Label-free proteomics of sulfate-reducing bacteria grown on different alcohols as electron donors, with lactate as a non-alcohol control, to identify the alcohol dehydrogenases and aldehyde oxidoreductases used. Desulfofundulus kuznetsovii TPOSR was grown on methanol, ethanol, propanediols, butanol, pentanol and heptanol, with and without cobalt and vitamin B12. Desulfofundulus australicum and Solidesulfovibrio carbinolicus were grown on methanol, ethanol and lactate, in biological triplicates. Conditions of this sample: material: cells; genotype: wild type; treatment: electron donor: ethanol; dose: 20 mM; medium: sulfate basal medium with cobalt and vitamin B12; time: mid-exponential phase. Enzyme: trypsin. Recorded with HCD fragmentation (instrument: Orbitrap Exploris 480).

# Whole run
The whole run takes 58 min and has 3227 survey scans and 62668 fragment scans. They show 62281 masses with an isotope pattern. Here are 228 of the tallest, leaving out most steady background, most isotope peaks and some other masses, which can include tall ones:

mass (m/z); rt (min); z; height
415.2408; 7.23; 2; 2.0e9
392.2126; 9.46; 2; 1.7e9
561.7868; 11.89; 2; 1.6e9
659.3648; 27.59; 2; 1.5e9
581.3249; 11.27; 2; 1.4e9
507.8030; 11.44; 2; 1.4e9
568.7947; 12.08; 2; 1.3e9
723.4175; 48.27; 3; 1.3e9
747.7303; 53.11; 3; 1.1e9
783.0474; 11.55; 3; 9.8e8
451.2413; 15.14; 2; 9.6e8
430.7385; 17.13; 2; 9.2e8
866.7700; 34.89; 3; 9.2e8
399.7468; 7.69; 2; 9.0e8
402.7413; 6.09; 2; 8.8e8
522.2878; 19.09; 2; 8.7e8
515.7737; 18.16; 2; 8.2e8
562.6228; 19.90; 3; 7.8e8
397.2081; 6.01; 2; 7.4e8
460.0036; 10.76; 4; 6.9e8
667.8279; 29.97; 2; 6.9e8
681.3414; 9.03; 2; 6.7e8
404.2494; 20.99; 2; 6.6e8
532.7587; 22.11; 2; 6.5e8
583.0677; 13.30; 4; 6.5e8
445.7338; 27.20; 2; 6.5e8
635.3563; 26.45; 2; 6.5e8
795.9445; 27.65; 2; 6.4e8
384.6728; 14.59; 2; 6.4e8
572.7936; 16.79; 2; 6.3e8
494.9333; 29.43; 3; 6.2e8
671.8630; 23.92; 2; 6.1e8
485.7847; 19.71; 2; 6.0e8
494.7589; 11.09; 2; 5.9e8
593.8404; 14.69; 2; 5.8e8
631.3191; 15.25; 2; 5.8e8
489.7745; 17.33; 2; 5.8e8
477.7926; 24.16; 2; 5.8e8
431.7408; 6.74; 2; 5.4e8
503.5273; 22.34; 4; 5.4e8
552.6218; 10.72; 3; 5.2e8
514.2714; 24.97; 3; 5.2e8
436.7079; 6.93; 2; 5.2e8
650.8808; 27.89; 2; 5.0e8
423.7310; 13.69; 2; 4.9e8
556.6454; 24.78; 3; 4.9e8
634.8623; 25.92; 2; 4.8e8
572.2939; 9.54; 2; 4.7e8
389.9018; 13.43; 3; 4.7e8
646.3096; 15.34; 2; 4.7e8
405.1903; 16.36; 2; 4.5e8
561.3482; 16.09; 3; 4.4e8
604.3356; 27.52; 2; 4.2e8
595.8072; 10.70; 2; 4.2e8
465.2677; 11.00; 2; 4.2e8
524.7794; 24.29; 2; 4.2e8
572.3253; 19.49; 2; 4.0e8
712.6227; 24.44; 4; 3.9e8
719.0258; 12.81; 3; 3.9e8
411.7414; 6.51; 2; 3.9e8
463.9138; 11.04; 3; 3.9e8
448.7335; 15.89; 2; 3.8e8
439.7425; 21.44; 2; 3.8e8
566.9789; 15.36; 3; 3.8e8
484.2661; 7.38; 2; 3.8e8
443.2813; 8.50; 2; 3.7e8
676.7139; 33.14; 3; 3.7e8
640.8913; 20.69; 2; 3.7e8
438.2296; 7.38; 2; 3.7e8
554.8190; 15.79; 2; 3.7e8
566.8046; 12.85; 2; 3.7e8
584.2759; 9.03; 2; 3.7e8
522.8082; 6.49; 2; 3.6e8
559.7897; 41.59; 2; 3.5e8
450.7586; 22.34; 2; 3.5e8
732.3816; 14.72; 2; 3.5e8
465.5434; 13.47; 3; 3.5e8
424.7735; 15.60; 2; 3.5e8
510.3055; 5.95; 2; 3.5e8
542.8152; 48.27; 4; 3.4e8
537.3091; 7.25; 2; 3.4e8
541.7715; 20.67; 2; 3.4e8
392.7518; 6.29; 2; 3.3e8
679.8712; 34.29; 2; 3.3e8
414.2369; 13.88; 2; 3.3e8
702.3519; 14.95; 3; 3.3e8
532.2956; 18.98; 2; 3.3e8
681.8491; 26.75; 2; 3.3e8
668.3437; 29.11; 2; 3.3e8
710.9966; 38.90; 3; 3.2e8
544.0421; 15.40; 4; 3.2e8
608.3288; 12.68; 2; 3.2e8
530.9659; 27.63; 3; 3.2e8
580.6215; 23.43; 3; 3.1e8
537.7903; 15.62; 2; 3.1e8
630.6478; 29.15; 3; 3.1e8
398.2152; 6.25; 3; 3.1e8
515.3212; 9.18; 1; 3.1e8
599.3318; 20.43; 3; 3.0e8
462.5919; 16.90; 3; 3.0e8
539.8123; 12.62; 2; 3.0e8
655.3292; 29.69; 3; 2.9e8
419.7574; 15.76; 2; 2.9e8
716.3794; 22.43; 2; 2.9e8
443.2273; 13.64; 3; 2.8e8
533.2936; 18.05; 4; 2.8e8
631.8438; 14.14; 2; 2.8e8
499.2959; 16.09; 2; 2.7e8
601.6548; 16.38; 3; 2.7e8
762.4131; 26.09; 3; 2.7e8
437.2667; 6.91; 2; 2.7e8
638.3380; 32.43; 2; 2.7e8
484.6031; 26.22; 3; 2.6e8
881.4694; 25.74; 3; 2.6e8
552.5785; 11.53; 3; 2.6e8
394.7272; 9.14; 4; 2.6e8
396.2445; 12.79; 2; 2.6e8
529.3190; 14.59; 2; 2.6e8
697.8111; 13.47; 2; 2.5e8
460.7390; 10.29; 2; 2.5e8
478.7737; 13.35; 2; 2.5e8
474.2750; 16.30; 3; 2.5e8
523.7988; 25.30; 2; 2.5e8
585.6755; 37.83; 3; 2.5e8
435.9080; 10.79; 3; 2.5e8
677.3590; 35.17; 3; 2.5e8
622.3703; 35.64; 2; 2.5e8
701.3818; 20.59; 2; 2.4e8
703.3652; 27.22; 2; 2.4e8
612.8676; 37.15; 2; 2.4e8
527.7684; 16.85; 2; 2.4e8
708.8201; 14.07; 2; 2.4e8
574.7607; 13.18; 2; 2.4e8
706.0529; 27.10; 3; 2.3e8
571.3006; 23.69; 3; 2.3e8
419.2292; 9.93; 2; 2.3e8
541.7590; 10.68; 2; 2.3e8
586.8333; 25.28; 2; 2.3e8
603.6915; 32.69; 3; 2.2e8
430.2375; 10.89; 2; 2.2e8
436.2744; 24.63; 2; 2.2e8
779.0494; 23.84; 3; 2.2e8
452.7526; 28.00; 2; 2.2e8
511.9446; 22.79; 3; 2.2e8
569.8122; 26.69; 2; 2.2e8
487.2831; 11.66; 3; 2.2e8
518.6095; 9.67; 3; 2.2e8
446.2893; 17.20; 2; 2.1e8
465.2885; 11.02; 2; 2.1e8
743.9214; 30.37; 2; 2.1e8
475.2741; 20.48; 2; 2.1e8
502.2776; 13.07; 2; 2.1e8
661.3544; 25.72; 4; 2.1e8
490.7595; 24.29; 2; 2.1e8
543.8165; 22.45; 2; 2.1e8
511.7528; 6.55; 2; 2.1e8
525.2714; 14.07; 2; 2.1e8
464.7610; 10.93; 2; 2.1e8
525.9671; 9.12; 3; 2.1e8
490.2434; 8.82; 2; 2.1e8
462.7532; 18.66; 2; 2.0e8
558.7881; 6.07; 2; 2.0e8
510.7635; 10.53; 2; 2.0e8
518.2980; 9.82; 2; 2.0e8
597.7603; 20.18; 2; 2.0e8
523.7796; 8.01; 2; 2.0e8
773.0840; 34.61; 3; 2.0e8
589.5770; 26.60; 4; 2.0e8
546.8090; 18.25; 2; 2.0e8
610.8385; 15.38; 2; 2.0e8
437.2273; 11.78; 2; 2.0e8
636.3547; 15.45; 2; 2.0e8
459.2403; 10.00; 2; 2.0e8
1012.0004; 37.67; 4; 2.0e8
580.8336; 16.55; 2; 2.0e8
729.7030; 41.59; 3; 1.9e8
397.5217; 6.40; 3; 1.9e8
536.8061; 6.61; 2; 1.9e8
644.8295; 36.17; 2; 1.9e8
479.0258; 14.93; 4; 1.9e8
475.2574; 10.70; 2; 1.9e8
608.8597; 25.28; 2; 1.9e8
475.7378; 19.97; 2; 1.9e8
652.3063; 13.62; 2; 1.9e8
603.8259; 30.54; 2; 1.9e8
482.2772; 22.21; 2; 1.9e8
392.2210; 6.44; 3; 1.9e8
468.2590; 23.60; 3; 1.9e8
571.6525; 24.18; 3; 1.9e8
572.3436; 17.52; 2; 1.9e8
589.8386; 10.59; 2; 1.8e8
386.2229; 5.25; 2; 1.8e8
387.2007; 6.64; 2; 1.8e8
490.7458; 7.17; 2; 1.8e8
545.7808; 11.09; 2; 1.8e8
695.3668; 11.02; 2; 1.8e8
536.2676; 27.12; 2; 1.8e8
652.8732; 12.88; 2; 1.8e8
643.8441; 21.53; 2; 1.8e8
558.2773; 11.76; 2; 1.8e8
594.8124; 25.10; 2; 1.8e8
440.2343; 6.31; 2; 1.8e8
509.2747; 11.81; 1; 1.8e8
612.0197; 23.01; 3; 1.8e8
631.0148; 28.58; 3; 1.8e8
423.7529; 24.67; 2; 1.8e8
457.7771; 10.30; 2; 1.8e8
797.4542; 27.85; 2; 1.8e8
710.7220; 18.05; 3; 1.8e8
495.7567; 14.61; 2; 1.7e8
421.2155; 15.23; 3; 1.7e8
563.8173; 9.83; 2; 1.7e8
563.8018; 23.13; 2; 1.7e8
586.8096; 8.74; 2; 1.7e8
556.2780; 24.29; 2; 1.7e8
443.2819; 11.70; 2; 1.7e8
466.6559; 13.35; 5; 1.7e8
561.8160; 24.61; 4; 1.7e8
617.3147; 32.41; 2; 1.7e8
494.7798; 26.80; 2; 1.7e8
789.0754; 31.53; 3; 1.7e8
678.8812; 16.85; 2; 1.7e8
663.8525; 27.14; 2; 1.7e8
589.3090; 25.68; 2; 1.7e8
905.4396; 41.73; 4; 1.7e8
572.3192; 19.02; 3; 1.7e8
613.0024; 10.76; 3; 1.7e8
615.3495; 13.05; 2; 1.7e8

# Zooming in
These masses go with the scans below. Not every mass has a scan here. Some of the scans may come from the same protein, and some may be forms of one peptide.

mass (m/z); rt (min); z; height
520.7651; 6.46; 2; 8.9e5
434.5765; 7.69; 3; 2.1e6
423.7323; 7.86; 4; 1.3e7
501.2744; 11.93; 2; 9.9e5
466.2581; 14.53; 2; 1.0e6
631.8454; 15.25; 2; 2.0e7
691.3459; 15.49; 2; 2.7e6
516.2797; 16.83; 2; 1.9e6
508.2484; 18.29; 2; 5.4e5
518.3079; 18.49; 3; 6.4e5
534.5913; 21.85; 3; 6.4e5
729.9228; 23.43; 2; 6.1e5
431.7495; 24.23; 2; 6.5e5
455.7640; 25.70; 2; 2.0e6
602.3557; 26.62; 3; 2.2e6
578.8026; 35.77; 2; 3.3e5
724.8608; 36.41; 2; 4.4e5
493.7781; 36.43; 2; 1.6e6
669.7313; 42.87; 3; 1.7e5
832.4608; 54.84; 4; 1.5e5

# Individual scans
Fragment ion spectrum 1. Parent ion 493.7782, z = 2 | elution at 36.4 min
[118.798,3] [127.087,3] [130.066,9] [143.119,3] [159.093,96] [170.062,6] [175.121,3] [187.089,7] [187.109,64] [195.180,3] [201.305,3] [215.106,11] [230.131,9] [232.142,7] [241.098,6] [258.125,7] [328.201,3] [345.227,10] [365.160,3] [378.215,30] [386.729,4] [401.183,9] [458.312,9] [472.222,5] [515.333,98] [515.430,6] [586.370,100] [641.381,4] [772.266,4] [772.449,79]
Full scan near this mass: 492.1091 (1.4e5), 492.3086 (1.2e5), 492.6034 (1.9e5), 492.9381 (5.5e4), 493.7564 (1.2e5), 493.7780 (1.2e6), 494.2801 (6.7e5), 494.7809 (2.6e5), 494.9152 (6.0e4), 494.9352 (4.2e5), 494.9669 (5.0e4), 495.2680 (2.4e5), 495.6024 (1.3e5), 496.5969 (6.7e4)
Marked peaks: 159.093 imm. W, 175.121 y1, 187.109 a2, 215.106 b2, 230.131 internal WA-CO, 232.142 y2, 258.125 internal WA, 328.201 y3-NH3, 345.227 y3, 378.215 y7-NH3²⁺, 386.729 y7²⁺, 401.183 b3, 458.312 y4, 472.222 b4, 515.333 y5, 586.370 y6, 772.449 y7
Call: DVWAGLLGR (0.99)

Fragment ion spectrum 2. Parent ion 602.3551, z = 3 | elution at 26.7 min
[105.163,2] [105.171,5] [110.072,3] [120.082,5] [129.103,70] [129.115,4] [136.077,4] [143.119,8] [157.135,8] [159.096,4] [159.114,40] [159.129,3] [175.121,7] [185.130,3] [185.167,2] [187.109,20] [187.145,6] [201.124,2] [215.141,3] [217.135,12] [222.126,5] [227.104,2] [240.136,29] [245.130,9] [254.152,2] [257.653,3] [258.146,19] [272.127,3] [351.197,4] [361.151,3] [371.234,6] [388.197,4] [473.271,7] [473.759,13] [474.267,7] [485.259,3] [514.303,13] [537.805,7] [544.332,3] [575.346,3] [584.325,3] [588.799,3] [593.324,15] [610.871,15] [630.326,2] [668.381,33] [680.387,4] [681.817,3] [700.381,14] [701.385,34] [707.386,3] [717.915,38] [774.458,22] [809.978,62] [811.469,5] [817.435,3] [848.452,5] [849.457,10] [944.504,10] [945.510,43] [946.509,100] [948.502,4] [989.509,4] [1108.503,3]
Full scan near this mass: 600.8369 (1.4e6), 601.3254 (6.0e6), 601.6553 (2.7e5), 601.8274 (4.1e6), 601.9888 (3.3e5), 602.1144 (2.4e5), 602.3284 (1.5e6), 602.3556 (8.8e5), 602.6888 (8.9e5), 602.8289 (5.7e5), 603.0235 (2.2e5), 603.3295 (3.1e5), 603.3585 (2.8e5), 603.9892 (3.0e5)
Marked peaks: 110.072 imm. H, 129.115 imm. R, 159.114 a2, 175.121 y1, 187.109 b2, 240.136 b3-H2O, 258.146 b3, 371.234 b4, 575.346 y10²⁺, 610.871 y11²⁺, 668.381 y12²⁺, 680.387 y6, 717.915 y13²⁺, 774.458 y14²⁺, 809.978 y15²⁺
Call: SVALVDAVLTRPSLHAR (0.99)

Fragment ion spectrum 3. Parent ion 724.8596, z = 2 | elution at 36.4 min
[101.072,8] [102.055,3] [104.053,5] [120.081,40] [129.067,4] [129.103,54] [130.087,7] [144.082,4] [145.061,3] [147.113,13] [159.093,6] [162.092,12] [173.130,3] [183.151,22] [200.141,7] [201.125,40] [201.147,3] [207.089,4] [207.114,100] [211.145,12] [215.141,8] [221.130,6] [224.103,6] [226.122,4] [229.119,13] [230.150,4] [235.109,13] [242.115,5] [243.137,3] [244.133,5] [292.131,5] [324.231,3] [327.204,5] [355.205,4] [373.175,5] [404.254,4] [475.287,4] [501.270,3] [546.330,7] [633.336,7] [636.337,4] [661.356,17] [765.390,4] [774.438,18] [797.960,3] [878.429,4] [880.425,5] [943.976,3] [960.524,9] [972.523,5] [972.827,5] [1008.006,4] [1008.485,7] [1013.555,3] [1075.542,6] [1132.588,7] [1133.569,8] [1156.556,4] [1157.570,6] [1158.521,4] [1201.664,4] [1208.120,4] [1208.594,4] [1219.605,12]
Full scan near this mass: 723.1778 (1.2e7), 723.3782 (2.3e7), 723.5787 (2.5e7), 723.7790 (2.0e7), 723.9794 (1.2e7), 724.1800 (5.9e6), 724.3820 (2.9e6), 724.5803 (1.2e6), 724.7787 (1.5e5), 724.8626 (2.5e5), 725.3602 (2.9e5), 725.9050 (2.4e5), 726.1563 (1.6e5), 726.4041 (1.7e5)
Marked peaks: 129.103 y1-H2O, 130.087 y1-NH3, 147.113 y1, 159.093 imm. W, 201.125 a2, 226.122 internal AAT-H2O, 229.119 b2, 244.133 internal AAT, 373.175 b4, 404.254 y4, 475.287 y5, 546.330 y6, 661.356 y7, 774.438 y8, 960.524 y9, 1075.542 y10, 1132.588 y11, 1219.605 y12
Call: DLSGDWLDAATGVK isolated at M+1 (0.99)

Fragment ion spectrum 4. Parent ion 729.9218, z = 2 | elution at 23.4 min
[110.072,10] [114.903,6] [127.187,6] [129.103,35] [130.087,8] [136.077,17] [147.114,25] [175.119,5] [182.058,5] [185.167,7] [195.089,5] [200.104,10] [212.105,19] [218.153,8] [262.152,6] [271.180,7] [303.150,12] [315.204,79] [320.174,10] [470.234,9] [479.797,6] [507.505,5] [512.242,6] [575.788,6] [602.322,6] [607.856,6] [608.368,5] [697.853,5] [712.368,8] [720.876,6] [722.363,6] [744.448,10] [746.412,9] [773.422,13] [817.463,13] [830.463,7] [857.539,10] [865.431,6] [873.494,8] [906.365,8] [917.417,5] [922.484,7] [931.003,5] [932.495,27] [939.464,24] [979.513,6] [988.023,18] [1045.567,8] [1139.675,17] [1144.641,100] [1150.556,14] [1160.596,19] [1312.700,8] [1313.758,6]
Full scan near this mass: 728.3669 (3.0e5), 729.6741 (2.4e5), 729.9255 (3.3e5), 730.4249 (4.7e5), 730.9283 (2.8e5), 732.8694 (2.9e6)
Marked peaks: 129.103 y1-H2O, 130.087 y1-NH3, 136.077 imm. Y, 147.114 y1, 218.153 y2, 303.150 b2-NH3, 315.204 y3, 320.174 b2, 479.797 b8²⁺, 602.322 y6, 744.448 b6, 857.539 b7, 1139.675 y11, 1144.641 b10
Call: YRPTLILTADPAK (0.99)
Probably co-isolated: AAGVDIDAGNTLVSR, charge 2, m/z 729.89; its peaks: 175.119 y1, 200.104 b3, 262.152 y2, 817.463 y8, 1045.567 y10, 1160.596 y11

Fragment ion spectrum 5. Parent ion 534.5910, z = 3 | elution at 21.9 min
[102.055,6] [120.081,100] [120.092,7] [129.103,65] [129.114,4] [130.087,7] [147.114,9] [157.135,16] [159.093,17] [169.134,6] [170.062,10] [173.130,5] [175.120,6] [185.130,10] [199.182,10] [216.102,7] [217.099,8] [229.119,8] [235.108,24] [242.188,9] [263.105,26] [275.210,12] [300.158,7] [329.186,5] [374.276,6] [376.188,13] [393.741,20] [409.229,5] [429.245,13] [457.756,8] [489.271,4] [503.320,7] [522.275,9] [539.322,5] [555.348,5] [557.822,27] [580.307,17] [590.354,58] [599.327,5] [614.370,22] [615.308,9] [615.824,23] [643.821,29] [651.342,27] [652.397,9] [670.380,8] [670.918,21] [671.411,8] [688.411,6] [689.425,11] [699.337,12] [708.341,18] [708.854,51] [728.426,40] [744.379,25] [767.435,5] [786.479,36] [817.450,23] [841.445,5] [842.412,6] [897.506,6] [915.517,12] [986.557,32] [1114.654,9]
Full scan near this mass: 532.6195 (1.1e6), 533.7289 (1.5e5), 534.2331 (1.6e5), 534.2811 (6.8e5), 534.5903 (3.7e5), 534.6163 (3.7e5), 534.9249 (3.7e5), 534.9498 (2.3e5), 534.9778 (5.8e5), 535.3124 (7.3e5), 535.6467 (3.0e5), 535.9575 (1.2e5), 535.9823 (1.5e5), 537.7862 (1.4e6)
Marked peaks: 102.055 imm. E, 129.114 imm. R, 159.093 imm. W, 175.120 y1, 300.158 y5-NH3²⁺, 429.245 y8²⁺, 522.275 y10²⁺, 615.308 y12²⁺, 643.821 y13²⁺, 699.337 y14-H2O²⁺, 708.341 y14²⁺
Call: WEGDAADVAAMGRPR (0.90)
Probably co-isolated: FDILKAEPVSEVKK, charge 3, m/z 534.98; its peaks: 147.114 y1, 263.105 b2, 275.210 y2, 374.276 y3, 376.188 b3, 489.271 b4, 503.320 y4, 590.354 y5, 689.425 y6, 786.479 y7, 817.450 b7, 915.517 y8, 986.557 y9, 1114.654 y10

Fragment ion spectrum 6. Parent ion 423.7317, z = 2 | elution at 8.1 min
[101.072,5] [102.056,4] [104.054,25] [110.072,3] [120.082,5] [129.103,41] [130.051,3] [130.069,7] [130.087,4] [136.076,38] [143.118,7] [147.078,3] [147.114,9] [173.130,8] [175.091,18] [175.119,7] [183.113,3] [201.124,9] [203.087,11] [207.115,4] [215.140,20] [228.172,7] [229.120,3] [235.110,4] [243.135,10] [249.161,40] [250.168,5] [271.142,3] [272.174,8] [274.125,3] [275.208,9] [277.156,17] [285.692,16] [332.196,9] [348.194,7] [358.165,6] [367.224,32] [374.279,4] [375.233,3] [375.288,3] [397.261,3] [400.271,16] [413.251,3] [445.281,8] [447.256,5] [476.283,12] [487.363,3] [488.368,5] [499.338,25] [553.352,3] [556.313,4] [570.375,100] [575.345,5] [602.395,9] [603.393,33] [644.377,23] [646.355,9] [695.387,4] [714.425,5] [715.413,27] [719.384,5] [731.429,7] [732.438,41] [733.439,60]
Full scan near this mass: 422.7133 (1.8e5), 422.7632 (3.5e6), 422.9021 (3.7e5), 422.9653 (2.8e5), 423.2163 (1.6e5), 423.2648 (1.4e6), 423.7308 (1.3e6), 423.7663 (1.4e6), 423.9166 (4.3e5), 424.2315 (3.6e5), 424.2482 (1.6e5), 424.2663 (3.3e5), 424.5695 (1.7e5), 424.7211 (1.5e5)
Marked peaks: 101.072 imm. Q, 104.054 imm. M, 129.103 y1-H2O, 130.087 y1-NH3, 147.114 y1, 175.091 a2, 203.087 b2, 274.125 b3, 332.196 y3, 445.281 y4, 556.313 y5-NH3, 644.377 y6, 715.413 y7
Call: MAAQIGQK (0.85)

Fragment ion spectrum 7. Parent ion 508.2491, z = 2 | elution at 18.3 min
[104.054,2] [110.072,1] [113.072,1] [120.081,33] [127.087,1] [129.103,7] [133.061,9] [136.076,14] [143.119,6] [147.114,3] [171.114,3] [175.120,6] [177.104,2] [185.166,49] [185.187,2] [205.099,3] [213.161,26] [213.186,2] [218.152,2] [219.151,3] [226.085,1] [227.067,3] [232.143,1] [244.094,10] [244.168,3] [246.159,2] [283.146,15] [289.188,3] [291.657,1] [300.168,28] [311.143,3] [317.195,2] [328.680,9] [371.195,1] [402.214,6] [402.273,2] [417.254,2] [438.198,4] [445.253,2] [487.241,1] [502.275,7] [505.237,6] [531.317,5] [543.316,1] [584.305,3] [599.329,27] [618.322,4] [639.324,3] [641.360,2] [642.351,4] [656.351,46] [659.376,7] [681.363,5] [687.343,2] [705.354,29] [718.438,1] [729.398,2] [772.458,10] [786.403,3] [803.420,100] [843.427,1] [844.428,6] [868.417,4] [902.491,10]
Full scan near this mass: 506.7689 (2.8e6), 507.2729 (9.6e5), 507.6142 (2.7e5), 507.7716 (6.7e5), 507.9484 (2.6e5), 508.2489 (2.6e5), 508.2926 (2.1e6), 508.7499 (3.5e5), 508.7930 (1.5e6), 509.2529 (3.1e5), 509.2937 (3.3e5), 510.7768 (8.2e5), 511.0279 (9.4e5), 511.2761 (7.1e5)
Marked peaks: 120.081 imm. F, 136.076 imm. Y, 175.120 y1, 283.146 a2, 311.143 b2, 505.237 y4, 618.322 y5, 687.343 y6-H2O, 705.354 y6, 868.417 y7
Call: FYSLSNER (0.98)

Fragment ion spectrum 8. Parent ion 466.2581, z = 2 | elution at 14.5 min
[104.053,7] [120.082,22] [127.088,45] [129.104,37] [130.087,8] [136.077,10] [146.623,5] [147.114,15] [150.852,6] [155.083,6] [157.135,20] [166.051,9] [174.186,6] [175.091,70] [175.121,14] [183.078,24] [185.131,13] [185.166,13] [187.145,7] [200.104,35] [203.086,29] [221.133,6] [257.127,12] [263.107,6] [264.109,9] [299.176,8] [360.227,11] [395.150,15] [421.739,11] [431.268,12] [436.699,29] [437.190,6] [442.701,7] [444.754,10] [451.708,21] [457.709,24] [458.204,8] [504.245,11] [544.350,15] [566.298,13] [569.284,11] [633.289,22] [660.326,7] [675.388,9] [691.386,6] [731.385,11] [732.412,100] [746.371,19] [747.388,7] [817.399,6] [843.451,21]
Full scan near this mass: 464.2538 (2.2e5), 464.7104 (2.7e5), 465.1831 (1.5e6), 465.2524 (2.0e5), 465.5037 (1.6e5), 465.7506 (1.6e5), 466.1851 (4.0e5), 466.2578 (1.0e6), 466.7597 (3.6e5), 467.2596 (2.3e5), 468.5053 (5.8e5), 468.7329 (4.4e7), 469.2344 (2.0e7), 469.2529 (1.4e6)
Marked peaks: 104.053 imm. M, 129.104 y1-H2O, 130.087 y1-NH3, 147.114 y1, 183.078 b2-NH3, 200.104 b2, 257.127 b3, 299.176 internal LAN, 360.227 y3, 431.268 y4, 544.350 y5, 675.388 y6, 732.412 y7, 843.451 y8-NH3
Call: AQGMLANVK (0.99)

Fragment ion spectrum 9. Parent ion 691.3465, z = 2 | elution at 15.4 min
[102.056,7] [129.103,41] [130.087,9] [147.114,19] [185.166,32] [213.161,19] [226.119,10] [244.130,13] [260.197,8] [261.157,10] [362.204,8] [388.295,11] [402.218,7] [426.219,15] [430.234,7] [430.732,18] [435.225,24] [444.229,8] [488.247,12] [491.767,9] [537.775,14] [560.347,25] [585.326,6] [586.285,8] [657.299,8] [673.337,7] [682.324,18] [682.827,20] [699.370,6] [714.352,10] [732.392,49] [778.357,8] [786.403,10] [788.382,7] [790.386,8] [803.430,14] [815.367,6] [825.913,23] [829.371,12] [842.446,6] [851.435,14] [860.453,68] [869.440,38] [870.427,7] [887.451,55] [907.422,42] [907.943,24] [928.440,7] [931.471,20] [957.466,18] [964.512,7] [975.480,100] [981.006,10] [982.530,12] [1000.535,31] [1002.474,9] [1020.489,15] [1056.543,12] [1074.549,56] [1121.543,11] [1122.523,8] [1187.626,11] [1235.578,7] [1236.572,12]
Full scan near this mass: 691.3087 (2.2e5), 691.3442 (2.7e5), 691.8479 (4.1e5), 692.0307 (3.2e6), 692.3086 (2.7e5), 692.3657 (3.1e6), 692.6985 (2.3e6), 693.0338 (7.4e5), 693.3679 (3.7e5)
Marked peaks: 102.056 imm. E, 129.103 y1-H2O, 130.087 y1-NH3, 147.114 y1, 244.130 y2-NH3, 261.157 y2, 362.204 y3, 682.827 prec-NH3²⁺, 778.357 b6, 1002.474 b8-H2O, 1020.489 b8, 1121.543 b9, 1235.578 b10
Call: RPMTYEELTNK (0.90)

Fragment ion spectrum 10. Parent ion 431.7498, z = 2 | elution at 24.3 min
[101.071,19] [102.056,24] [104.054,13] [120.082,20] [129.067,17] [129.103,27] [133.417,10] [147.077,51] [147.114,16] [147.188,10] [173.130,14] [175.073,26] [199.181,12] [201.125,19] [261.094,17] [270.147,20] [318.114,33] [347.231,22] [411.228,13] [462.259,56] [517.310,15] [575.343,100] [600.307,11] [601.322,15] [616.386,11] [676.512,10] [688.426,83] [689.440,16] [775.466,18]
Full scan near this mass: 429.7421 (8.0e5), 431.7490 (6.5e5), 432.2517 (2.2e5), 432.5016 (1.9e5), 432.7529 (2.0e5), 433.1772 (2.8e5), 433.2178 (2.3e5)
Marked peaks: 129.103 y1-H2O, 147.077 a2, 147.114 y1, 173.130 internal SL-CO, 175.073 b2, 201.125 internal SL, 270.147 b3-H2O, 347.231 y3, 462.259 y4, 575.343 y5, 688.426 y6, 775.466 y7
Call: SSLIDSLK (0.99)

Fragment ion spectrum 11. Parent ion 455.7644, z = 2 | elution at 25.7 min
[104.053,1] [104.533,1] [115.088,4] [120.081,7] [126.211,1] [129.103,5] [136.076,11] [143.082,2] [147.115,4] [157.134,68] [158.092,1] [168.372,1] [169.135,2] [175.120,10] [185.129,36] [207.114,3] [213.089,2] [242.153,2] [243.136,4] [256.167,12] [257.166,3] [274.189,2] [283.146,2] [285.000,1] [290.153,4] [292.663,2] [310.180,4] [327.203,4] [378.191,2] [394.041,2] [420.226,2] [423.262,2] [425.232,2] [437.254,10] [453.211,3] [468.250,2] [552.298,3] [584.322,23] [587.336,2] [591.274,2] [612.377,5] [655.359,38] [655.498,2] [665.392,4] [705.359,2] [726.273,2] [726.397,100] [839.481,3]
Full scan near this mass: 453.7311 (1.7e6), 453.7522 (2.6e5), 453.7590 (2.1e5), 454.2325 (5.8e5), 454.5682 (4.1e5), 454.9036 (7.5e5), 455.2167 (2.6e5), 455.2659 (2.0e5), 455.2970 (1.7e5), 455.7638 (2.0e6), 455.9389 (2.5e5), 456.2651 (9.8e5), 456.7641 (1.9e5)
Marked peaks: 115.088 internal AA-CO, 120.081 imm. F, 136.076 imm. Y, 143.082 internal AA, 157.134 a2, 158.092 y1-NH3, 175.120 y1, 185.129 b2, 256.167 b3, 274.189 y2, 290.153 internal AAF, 292.663 y4²⁺, 327.203 b4, 420.226 y3-NH3, 437.254 y3, 584.322 y4, 655.359 y5, 726.397 y6, 839.481 y7
Call: ALAAFYVR (0.99)

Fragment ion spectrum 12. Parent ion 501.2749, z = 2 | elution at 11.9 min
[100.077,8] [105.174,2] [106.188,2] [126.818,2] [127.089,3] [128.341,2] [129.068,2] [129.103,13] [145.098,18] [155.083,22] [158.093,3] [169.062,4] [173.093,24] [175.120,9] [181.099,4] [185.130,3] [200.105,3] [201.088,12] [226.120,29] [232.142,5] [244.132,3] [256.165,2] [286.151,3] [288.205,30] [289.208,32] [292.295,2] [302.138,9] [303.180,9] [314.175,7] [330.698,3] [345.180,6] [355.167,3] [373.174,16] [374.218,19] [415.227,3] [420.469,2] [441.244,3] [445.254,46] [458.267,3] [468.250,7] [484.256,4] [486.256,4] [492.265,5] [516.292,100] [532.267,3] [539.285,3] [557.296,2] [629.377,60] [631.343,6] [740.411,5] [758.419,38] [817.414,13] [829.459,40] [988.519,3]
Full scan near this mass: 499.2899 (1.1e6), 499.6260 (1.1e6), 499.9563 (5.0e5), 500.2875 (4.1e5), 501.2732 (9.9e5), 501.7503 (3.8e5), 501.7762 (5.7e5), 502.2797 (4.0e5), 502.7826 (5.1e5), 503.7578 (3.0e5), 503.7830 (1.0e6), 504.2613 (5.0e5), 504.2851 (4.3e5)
Marked peaks: 129.068 internal AG, 145.098 a2, 155.083 b2-H2O, 158.093 y1-NH3, 173.093 b2, 175.120 y1, 185.130 internal LA, 200.105 internal AAG, 201.088 internal AE, 226.120 b3-H2O, 232.142 y2, 244.132 b3, 256.165 internal LAA, 286.151 y3-NH3, 302.138 internal TAE, 303.180 y3, 314.175 internal AEL, 345.180 a4, 355.167 b4-H2O, 373.174 b4, 374.218 y4, 445.254 y5, 458.267 a5, 468.250 b5-H2O, 486.256 b5, 492.265 prec-H2O²⁺, 516.292 y6, 539.285 b6-H2O, 557.296 b6, 629.377 y7, 740.411 y8-H2O, 758.419 y8, 829.459 y9
Call: ATAELAAAAGR (0.99)

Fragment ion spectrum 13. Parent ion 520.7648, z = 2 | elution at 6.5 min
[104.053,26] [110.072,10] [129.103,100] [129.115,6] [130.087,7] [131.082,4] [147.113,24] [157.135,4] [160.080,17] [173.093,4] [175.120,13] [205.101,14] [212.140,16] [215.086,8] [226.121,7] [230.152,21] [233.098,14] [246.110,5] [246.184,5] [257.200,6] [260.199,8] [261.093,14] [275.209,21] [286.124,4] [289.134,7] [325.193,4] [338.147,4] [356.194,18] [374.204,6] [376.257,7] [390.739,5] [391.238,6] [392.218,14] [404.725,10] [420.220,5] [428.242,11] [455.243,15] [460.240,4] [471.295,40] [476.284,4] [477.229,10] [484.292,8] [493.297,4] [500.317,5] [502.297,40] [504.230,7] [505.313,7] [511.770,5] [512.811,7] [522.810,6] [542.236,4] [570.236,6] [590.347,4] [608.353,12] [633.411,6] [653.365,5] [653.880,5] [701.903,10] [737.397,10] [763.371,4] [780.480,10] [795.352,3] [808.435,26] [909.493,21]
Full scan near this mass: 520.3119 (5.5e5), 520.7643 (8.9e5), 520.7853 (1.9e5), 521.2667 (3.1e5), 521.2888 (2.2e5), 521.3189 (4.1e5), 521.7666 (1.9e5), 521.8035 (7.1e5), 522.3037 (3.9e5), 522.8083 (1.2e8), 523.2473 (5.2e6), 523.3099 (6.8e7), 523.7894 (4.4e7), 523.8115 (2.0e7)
Marked peaks: 104.053 imm. M, 110.072 imm. H, 129.103 y1-H2O, 130.087 y1-NH3, 147.113 y1, 205.101 a2, 215.086 b2-H2O, 233.098 b2, 246.184 y2, 286.124 b3-H2O, 338.147 internal AEH, 404.725 y7²⁺, 455.243 y8²⁺, 471.295 y4, 570.236 b5, 608.353 y5, 737.397 y6, 795.352 b7, 808.435 y7, 909.493 y8
Call: MTAEHPQVK (0.99)

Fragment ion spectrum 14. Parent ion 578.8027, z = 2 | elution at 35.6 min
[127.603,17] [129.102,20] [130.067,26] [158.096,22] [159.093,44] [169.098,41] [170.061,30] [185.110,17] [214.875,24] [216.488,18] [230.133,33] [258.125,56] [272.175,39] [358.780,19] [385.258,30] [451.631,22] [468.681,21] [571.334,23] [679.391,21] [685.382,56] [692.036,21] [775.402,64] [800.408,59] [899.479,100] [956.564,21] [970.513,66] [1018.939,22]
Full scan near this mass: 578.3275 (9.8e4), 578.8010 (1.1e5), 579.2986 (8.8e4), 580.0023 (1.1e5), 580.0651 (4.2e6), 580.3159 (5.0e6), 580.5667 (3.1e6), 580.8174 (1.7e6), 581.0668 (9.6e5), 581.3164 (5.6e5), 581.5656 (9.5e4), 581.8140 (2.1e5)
Marked peaks: 158.096 y1-NH3, 159.093 imm. W, 230.133 a2, 258.125 b2, 272.175 y2, 385.258 y3, 571.334 y4, 685.382 y5, 800.408 y6, 899.479 y7, 970.513 y8
Call: WAVDNWLPR (0.99)

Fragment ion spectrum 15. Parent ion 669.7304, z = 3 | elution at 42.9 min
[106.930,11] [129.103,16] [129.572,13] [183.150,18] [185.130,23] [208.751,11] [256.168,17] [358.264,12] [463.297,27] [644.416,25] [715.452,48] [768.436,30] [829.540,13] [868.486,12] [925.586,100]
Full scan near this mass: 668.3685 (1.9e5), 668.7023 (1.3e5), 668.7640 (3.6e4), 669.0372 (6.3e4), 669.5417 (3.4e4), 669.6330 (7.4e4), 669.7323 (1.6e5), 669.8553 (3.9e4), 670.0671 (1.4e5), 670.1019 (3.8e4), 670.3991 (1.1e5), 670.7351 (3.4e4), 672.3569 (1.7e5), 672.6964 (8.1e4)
Marked peaks: 185.130 b2, 256.168 b3, 463.297 y9²⁺, 644.416 y6, 715.452 y7, 768.436 b9, 925.586 y9
Call: IAAVADGLGVSQPIAALLATR (0.90)

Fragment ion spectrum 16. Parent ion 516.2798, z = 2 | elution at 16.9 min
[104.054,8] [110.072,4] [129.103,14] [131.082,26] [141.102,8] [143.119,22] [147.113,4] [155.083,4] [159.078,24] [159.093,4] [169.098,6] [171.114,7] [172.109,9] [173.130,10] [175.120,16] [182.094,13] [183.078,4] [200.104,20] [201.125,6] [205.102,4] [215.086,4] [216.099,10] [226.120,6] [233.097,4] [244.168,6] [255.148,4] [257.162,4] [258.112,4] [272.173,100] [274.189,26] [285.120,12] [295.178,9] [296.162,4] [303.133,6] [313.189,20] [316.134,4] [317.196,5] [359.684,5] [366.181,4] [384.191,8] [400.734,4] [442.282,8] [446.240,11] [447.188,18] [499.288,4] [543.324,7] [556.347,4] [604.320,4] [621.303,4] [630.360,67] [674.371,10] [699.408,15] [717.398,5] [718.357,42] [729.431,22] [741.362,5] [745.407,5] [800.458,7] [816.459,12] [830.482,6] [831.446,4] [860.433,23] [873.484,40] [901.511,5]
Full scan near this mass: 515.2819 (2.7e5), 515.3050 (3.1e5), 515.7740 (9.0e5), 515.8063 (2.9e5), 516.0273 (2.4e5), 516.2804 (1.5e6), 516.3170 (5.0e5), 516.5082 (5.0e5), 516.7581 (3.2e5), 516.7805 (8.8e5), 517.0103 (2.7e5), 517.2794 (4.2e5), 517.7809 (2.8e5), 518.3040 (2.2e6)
Marked peaks: 131.082 a2, 159.078 b2, 175.120 y1, 216.099 b3, 285.120 b4-H2O, 303.133 b4, 317.196 y3, 384.191 b5-H2O, 446.240 y4, 630.360 y6, 729.431 y7, 816.459 y8, 873.484 y9
Call: SAGSVLAEAAR (0.99)

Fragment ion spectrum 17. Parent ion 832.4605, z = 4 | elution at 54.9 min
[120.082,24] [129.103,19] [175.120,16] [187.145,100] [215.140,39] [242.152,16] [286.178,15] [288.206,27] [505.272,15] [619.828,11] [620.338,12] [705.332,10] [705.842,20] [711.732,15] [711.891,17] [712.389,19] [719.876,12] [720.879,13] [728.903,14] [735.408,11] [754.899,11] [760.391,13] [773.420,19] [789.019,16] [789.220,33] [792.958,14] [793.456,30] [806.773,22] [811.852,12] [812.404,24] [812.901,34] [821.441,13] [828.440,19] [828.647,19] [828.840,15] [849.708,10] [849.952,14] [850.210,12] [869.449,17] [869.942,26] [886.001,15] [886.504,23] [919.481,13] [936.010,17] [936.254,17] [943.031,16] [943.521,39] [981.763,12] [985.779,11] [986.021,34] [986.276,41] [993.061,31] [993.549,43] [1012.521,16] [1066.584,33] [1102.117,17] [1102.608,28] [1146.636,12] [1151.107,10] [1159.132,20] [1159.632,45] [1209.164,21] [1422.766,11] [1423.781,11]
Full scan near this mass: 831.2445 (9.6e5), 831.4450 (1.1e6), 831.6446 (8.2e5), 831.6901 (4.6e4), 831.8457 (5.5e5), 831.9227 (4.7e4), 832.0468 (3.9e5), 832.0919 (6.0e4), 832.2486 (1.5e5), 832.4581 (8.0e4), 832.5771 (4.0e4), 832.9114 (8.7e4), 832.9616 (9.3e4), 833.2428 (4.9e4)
Marked peaks: -
Call: unassigned

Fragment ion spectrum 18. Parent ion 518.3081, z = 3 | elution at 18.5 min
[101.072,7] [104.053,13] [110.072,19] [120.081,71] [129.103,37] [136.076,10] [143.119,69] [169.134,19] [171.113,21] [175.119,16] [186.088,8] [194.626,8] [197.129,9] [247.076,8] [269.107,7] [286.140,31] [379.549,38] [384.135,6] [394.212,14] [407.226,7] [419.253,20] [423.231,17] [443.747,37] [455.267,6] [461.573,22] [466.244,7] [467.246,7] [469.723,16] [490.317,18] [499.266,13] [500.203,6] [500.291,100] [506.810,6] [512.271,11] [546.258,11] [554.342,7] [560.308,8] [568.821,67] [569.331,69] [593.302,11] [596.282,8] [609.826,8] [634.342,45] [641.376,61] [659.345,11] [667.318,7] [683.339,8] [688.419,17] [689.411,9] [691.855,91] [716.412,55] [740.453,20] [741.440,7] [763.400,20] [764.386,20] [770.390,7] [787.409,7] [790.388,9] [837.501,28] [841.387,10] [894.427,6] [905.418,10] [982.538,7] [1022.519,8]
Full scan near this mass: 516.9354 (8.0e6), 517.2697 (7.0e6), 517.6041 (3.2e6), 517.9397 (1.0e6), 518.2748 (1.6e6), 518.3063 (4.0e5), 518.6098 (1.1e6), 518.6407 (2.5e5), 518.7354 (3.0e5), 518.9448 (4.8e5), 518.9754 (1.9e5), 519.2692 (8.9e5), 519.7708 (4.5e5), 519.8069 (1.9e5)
Marked peaks: 120.081 imm. F, 129.103 y1-H2O, 171.113 y3²⁺, 419.253 y8²⁺, 500.291 b9²⁺, 554.342 y5, 569.331 b5, 641.376 y6, 688.419 a6, 716.412 b6, 740.453 y7, 837.501 y8, 982.538 b9-NH3
Call: LRDALFPVSGRPPK (0.90)

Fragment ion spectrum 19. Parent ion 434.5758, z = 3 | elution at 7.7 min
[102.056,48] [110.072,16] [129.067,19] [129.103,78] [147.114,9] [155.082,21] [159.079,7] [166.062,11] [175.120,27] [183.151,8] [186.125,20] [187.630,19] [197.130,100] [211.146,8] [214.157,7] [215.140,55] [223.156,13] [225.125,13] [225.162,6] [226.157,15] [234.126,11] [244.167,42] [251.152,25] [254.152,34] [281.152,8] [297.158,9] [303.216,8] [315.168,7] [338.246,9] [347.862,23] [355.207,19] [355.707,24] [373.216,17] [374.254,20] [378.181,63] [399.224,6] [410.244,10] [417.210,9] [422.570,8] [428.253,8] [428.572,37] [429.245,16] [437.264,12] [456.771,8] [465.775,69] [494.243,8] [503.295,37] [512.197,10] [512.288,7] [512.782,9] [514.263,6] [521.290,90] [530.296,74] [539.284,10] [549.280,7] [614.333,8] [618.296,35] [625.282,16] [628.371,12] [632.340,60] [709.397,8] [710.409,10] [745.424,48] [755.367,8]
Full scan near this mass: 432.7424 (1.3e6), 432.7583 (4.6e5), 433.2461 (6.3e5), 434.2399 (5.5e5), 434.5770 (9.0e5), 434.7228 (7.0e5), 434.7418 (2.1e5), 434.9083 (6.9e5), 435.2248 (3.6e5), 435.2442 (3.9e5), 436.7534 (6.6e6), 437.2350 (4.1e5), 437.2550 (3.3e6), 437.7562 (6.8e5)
Marked peaks: 102.056 a1, 175.120 y1, 186.125 internal GK, 187.630 y3²⁺, 215.140 a2, 225.125 b2-H2O, 297.158 internal EGK-H2O, 303.216 y2, 315.168 internal EGK, 373.216 y6²⁺, 374.254 y3, 428.253 internal IEGK, 428.572 prec-H2O³⁺, 437.264 y7²⁺, 456.771 y8-H2O²⁺, 465.775 y8²⁺, 503.295 y4, 521.290 y9-H2O²⁺, 530.296 y9²⁺, 539.284 b5-H2O, 614.333 y5-H2O, 632.340 y5, 745.424 y6
Call: EIEGKIEEAKR (0.99)

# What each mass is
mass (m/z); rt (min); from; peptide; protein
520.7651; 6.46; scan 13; MTAEHPQVK; Polysaccharide biosynthesis protein (A0A4P6HPH4)
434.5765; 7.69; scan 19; EIEGKIEEAKR; Polysaccharide biosynthesis protein (A0A4P6HPH4)
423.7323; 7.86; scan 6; MAAQIGQK; recJ
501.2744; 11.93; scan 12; ATAELAAAAGR; Polysaccharide biosynthesis protein (A0A4P6HPH4)
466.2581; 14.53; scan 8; AQGMLANVK; Polysaccharide biosynthesis protein (A0A4P6HPH4)
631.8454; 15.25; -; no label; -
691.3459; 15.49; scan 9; RPMTYEELTNK; Polysaccharide biosynthesis protein (A0A4P6HPH4)
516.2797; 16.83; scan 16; SAGSVLAEAAR; YgiQ family radical SAM protein (A0A4P6HQ81)
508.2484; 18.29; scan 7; FYSLSNER; Polysaccharide biosynthesis protein (A0A4P6HPH4)
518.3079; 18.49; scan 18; LRDALFPVSGRPPK; Polysaccharide biosynthesis protein (A0A4P6HPH4)
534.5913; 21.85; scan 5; WEGDAADVAAMGRPR; YgiQ family radical SAM protein (A0A4P6HQ81)
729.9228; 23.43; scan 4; YRPTLILTADPAK; recJ
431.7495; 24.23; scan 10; SSLIDSLK; Polysaccharide biosynthesis protein (A0A4P6HPH4)
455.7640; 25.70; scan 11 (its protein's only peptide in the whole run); ALAAFYVR; Glyoxalase (A0A4P6HIK6) (rests on one peptide)
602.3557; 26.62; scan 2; SVALVDAVLTRPSLHAR; Polysaccharide biosynthesis protein (A0A4P6HPH4)
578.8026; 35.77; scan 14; WAVDNWLPR; Polysaccharide biosynthesis protein (A0A4P6HPH4)
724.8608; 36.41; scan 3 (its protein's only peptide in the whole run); DLSGDWLDAATGVK isolated at M+1; Glyoxalase (A0A4P6HIK6) (rests on one peptide)
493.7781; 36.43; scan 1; DVWAGLLGR; Polysaccharide biosynthesis protein (A0A4P6HPH4)
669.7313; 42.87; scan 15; IAAVADGLGVSQPIAALLATR; recJ
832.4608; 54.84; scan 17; no label; -

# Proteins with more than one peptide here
- Scans 1, 2, 7, 8, 9, 10, 12, 13, 14, 18 and 19: 11 peptides of Polysaccharide biosynthesis protein (C3Y92_18940, A0A4P6HPH4, Solidesulfovibrio carbinolicus). These scans cover residues 117-125, 129-139, 245-252, 262-270, 289-296, 313-332, 513-526, 557-573, 682-692 and 710-718 of its 729 residues.
- Scans 3 and 11: 2 peptides of Glyoxalase (C3Y92_05065, A0A4P6HIK6, Solidesulfovibrio carbinolicus). These scans cover residues 17-24 and 36-49 of its 149 residues.
- Scans 4, 6 and 15: 3 peptides of Single-stranded-DNA-specific exonuclease RecJ (recJ, A0A4P6HHV4, Solidesulfovibrio carbinolicus). These scans cover residues 17-37, 373-385 and 526-533 of its 566 residues.
- Scans 5 and 16: 2 peptides of YgiQ family radical SAM protein (C3Y92_08070, A0A4P6HQ81, Solidesulfovibrio carbinolicus). These scans cover residues 67-81 and 343-353 of its 647 residues.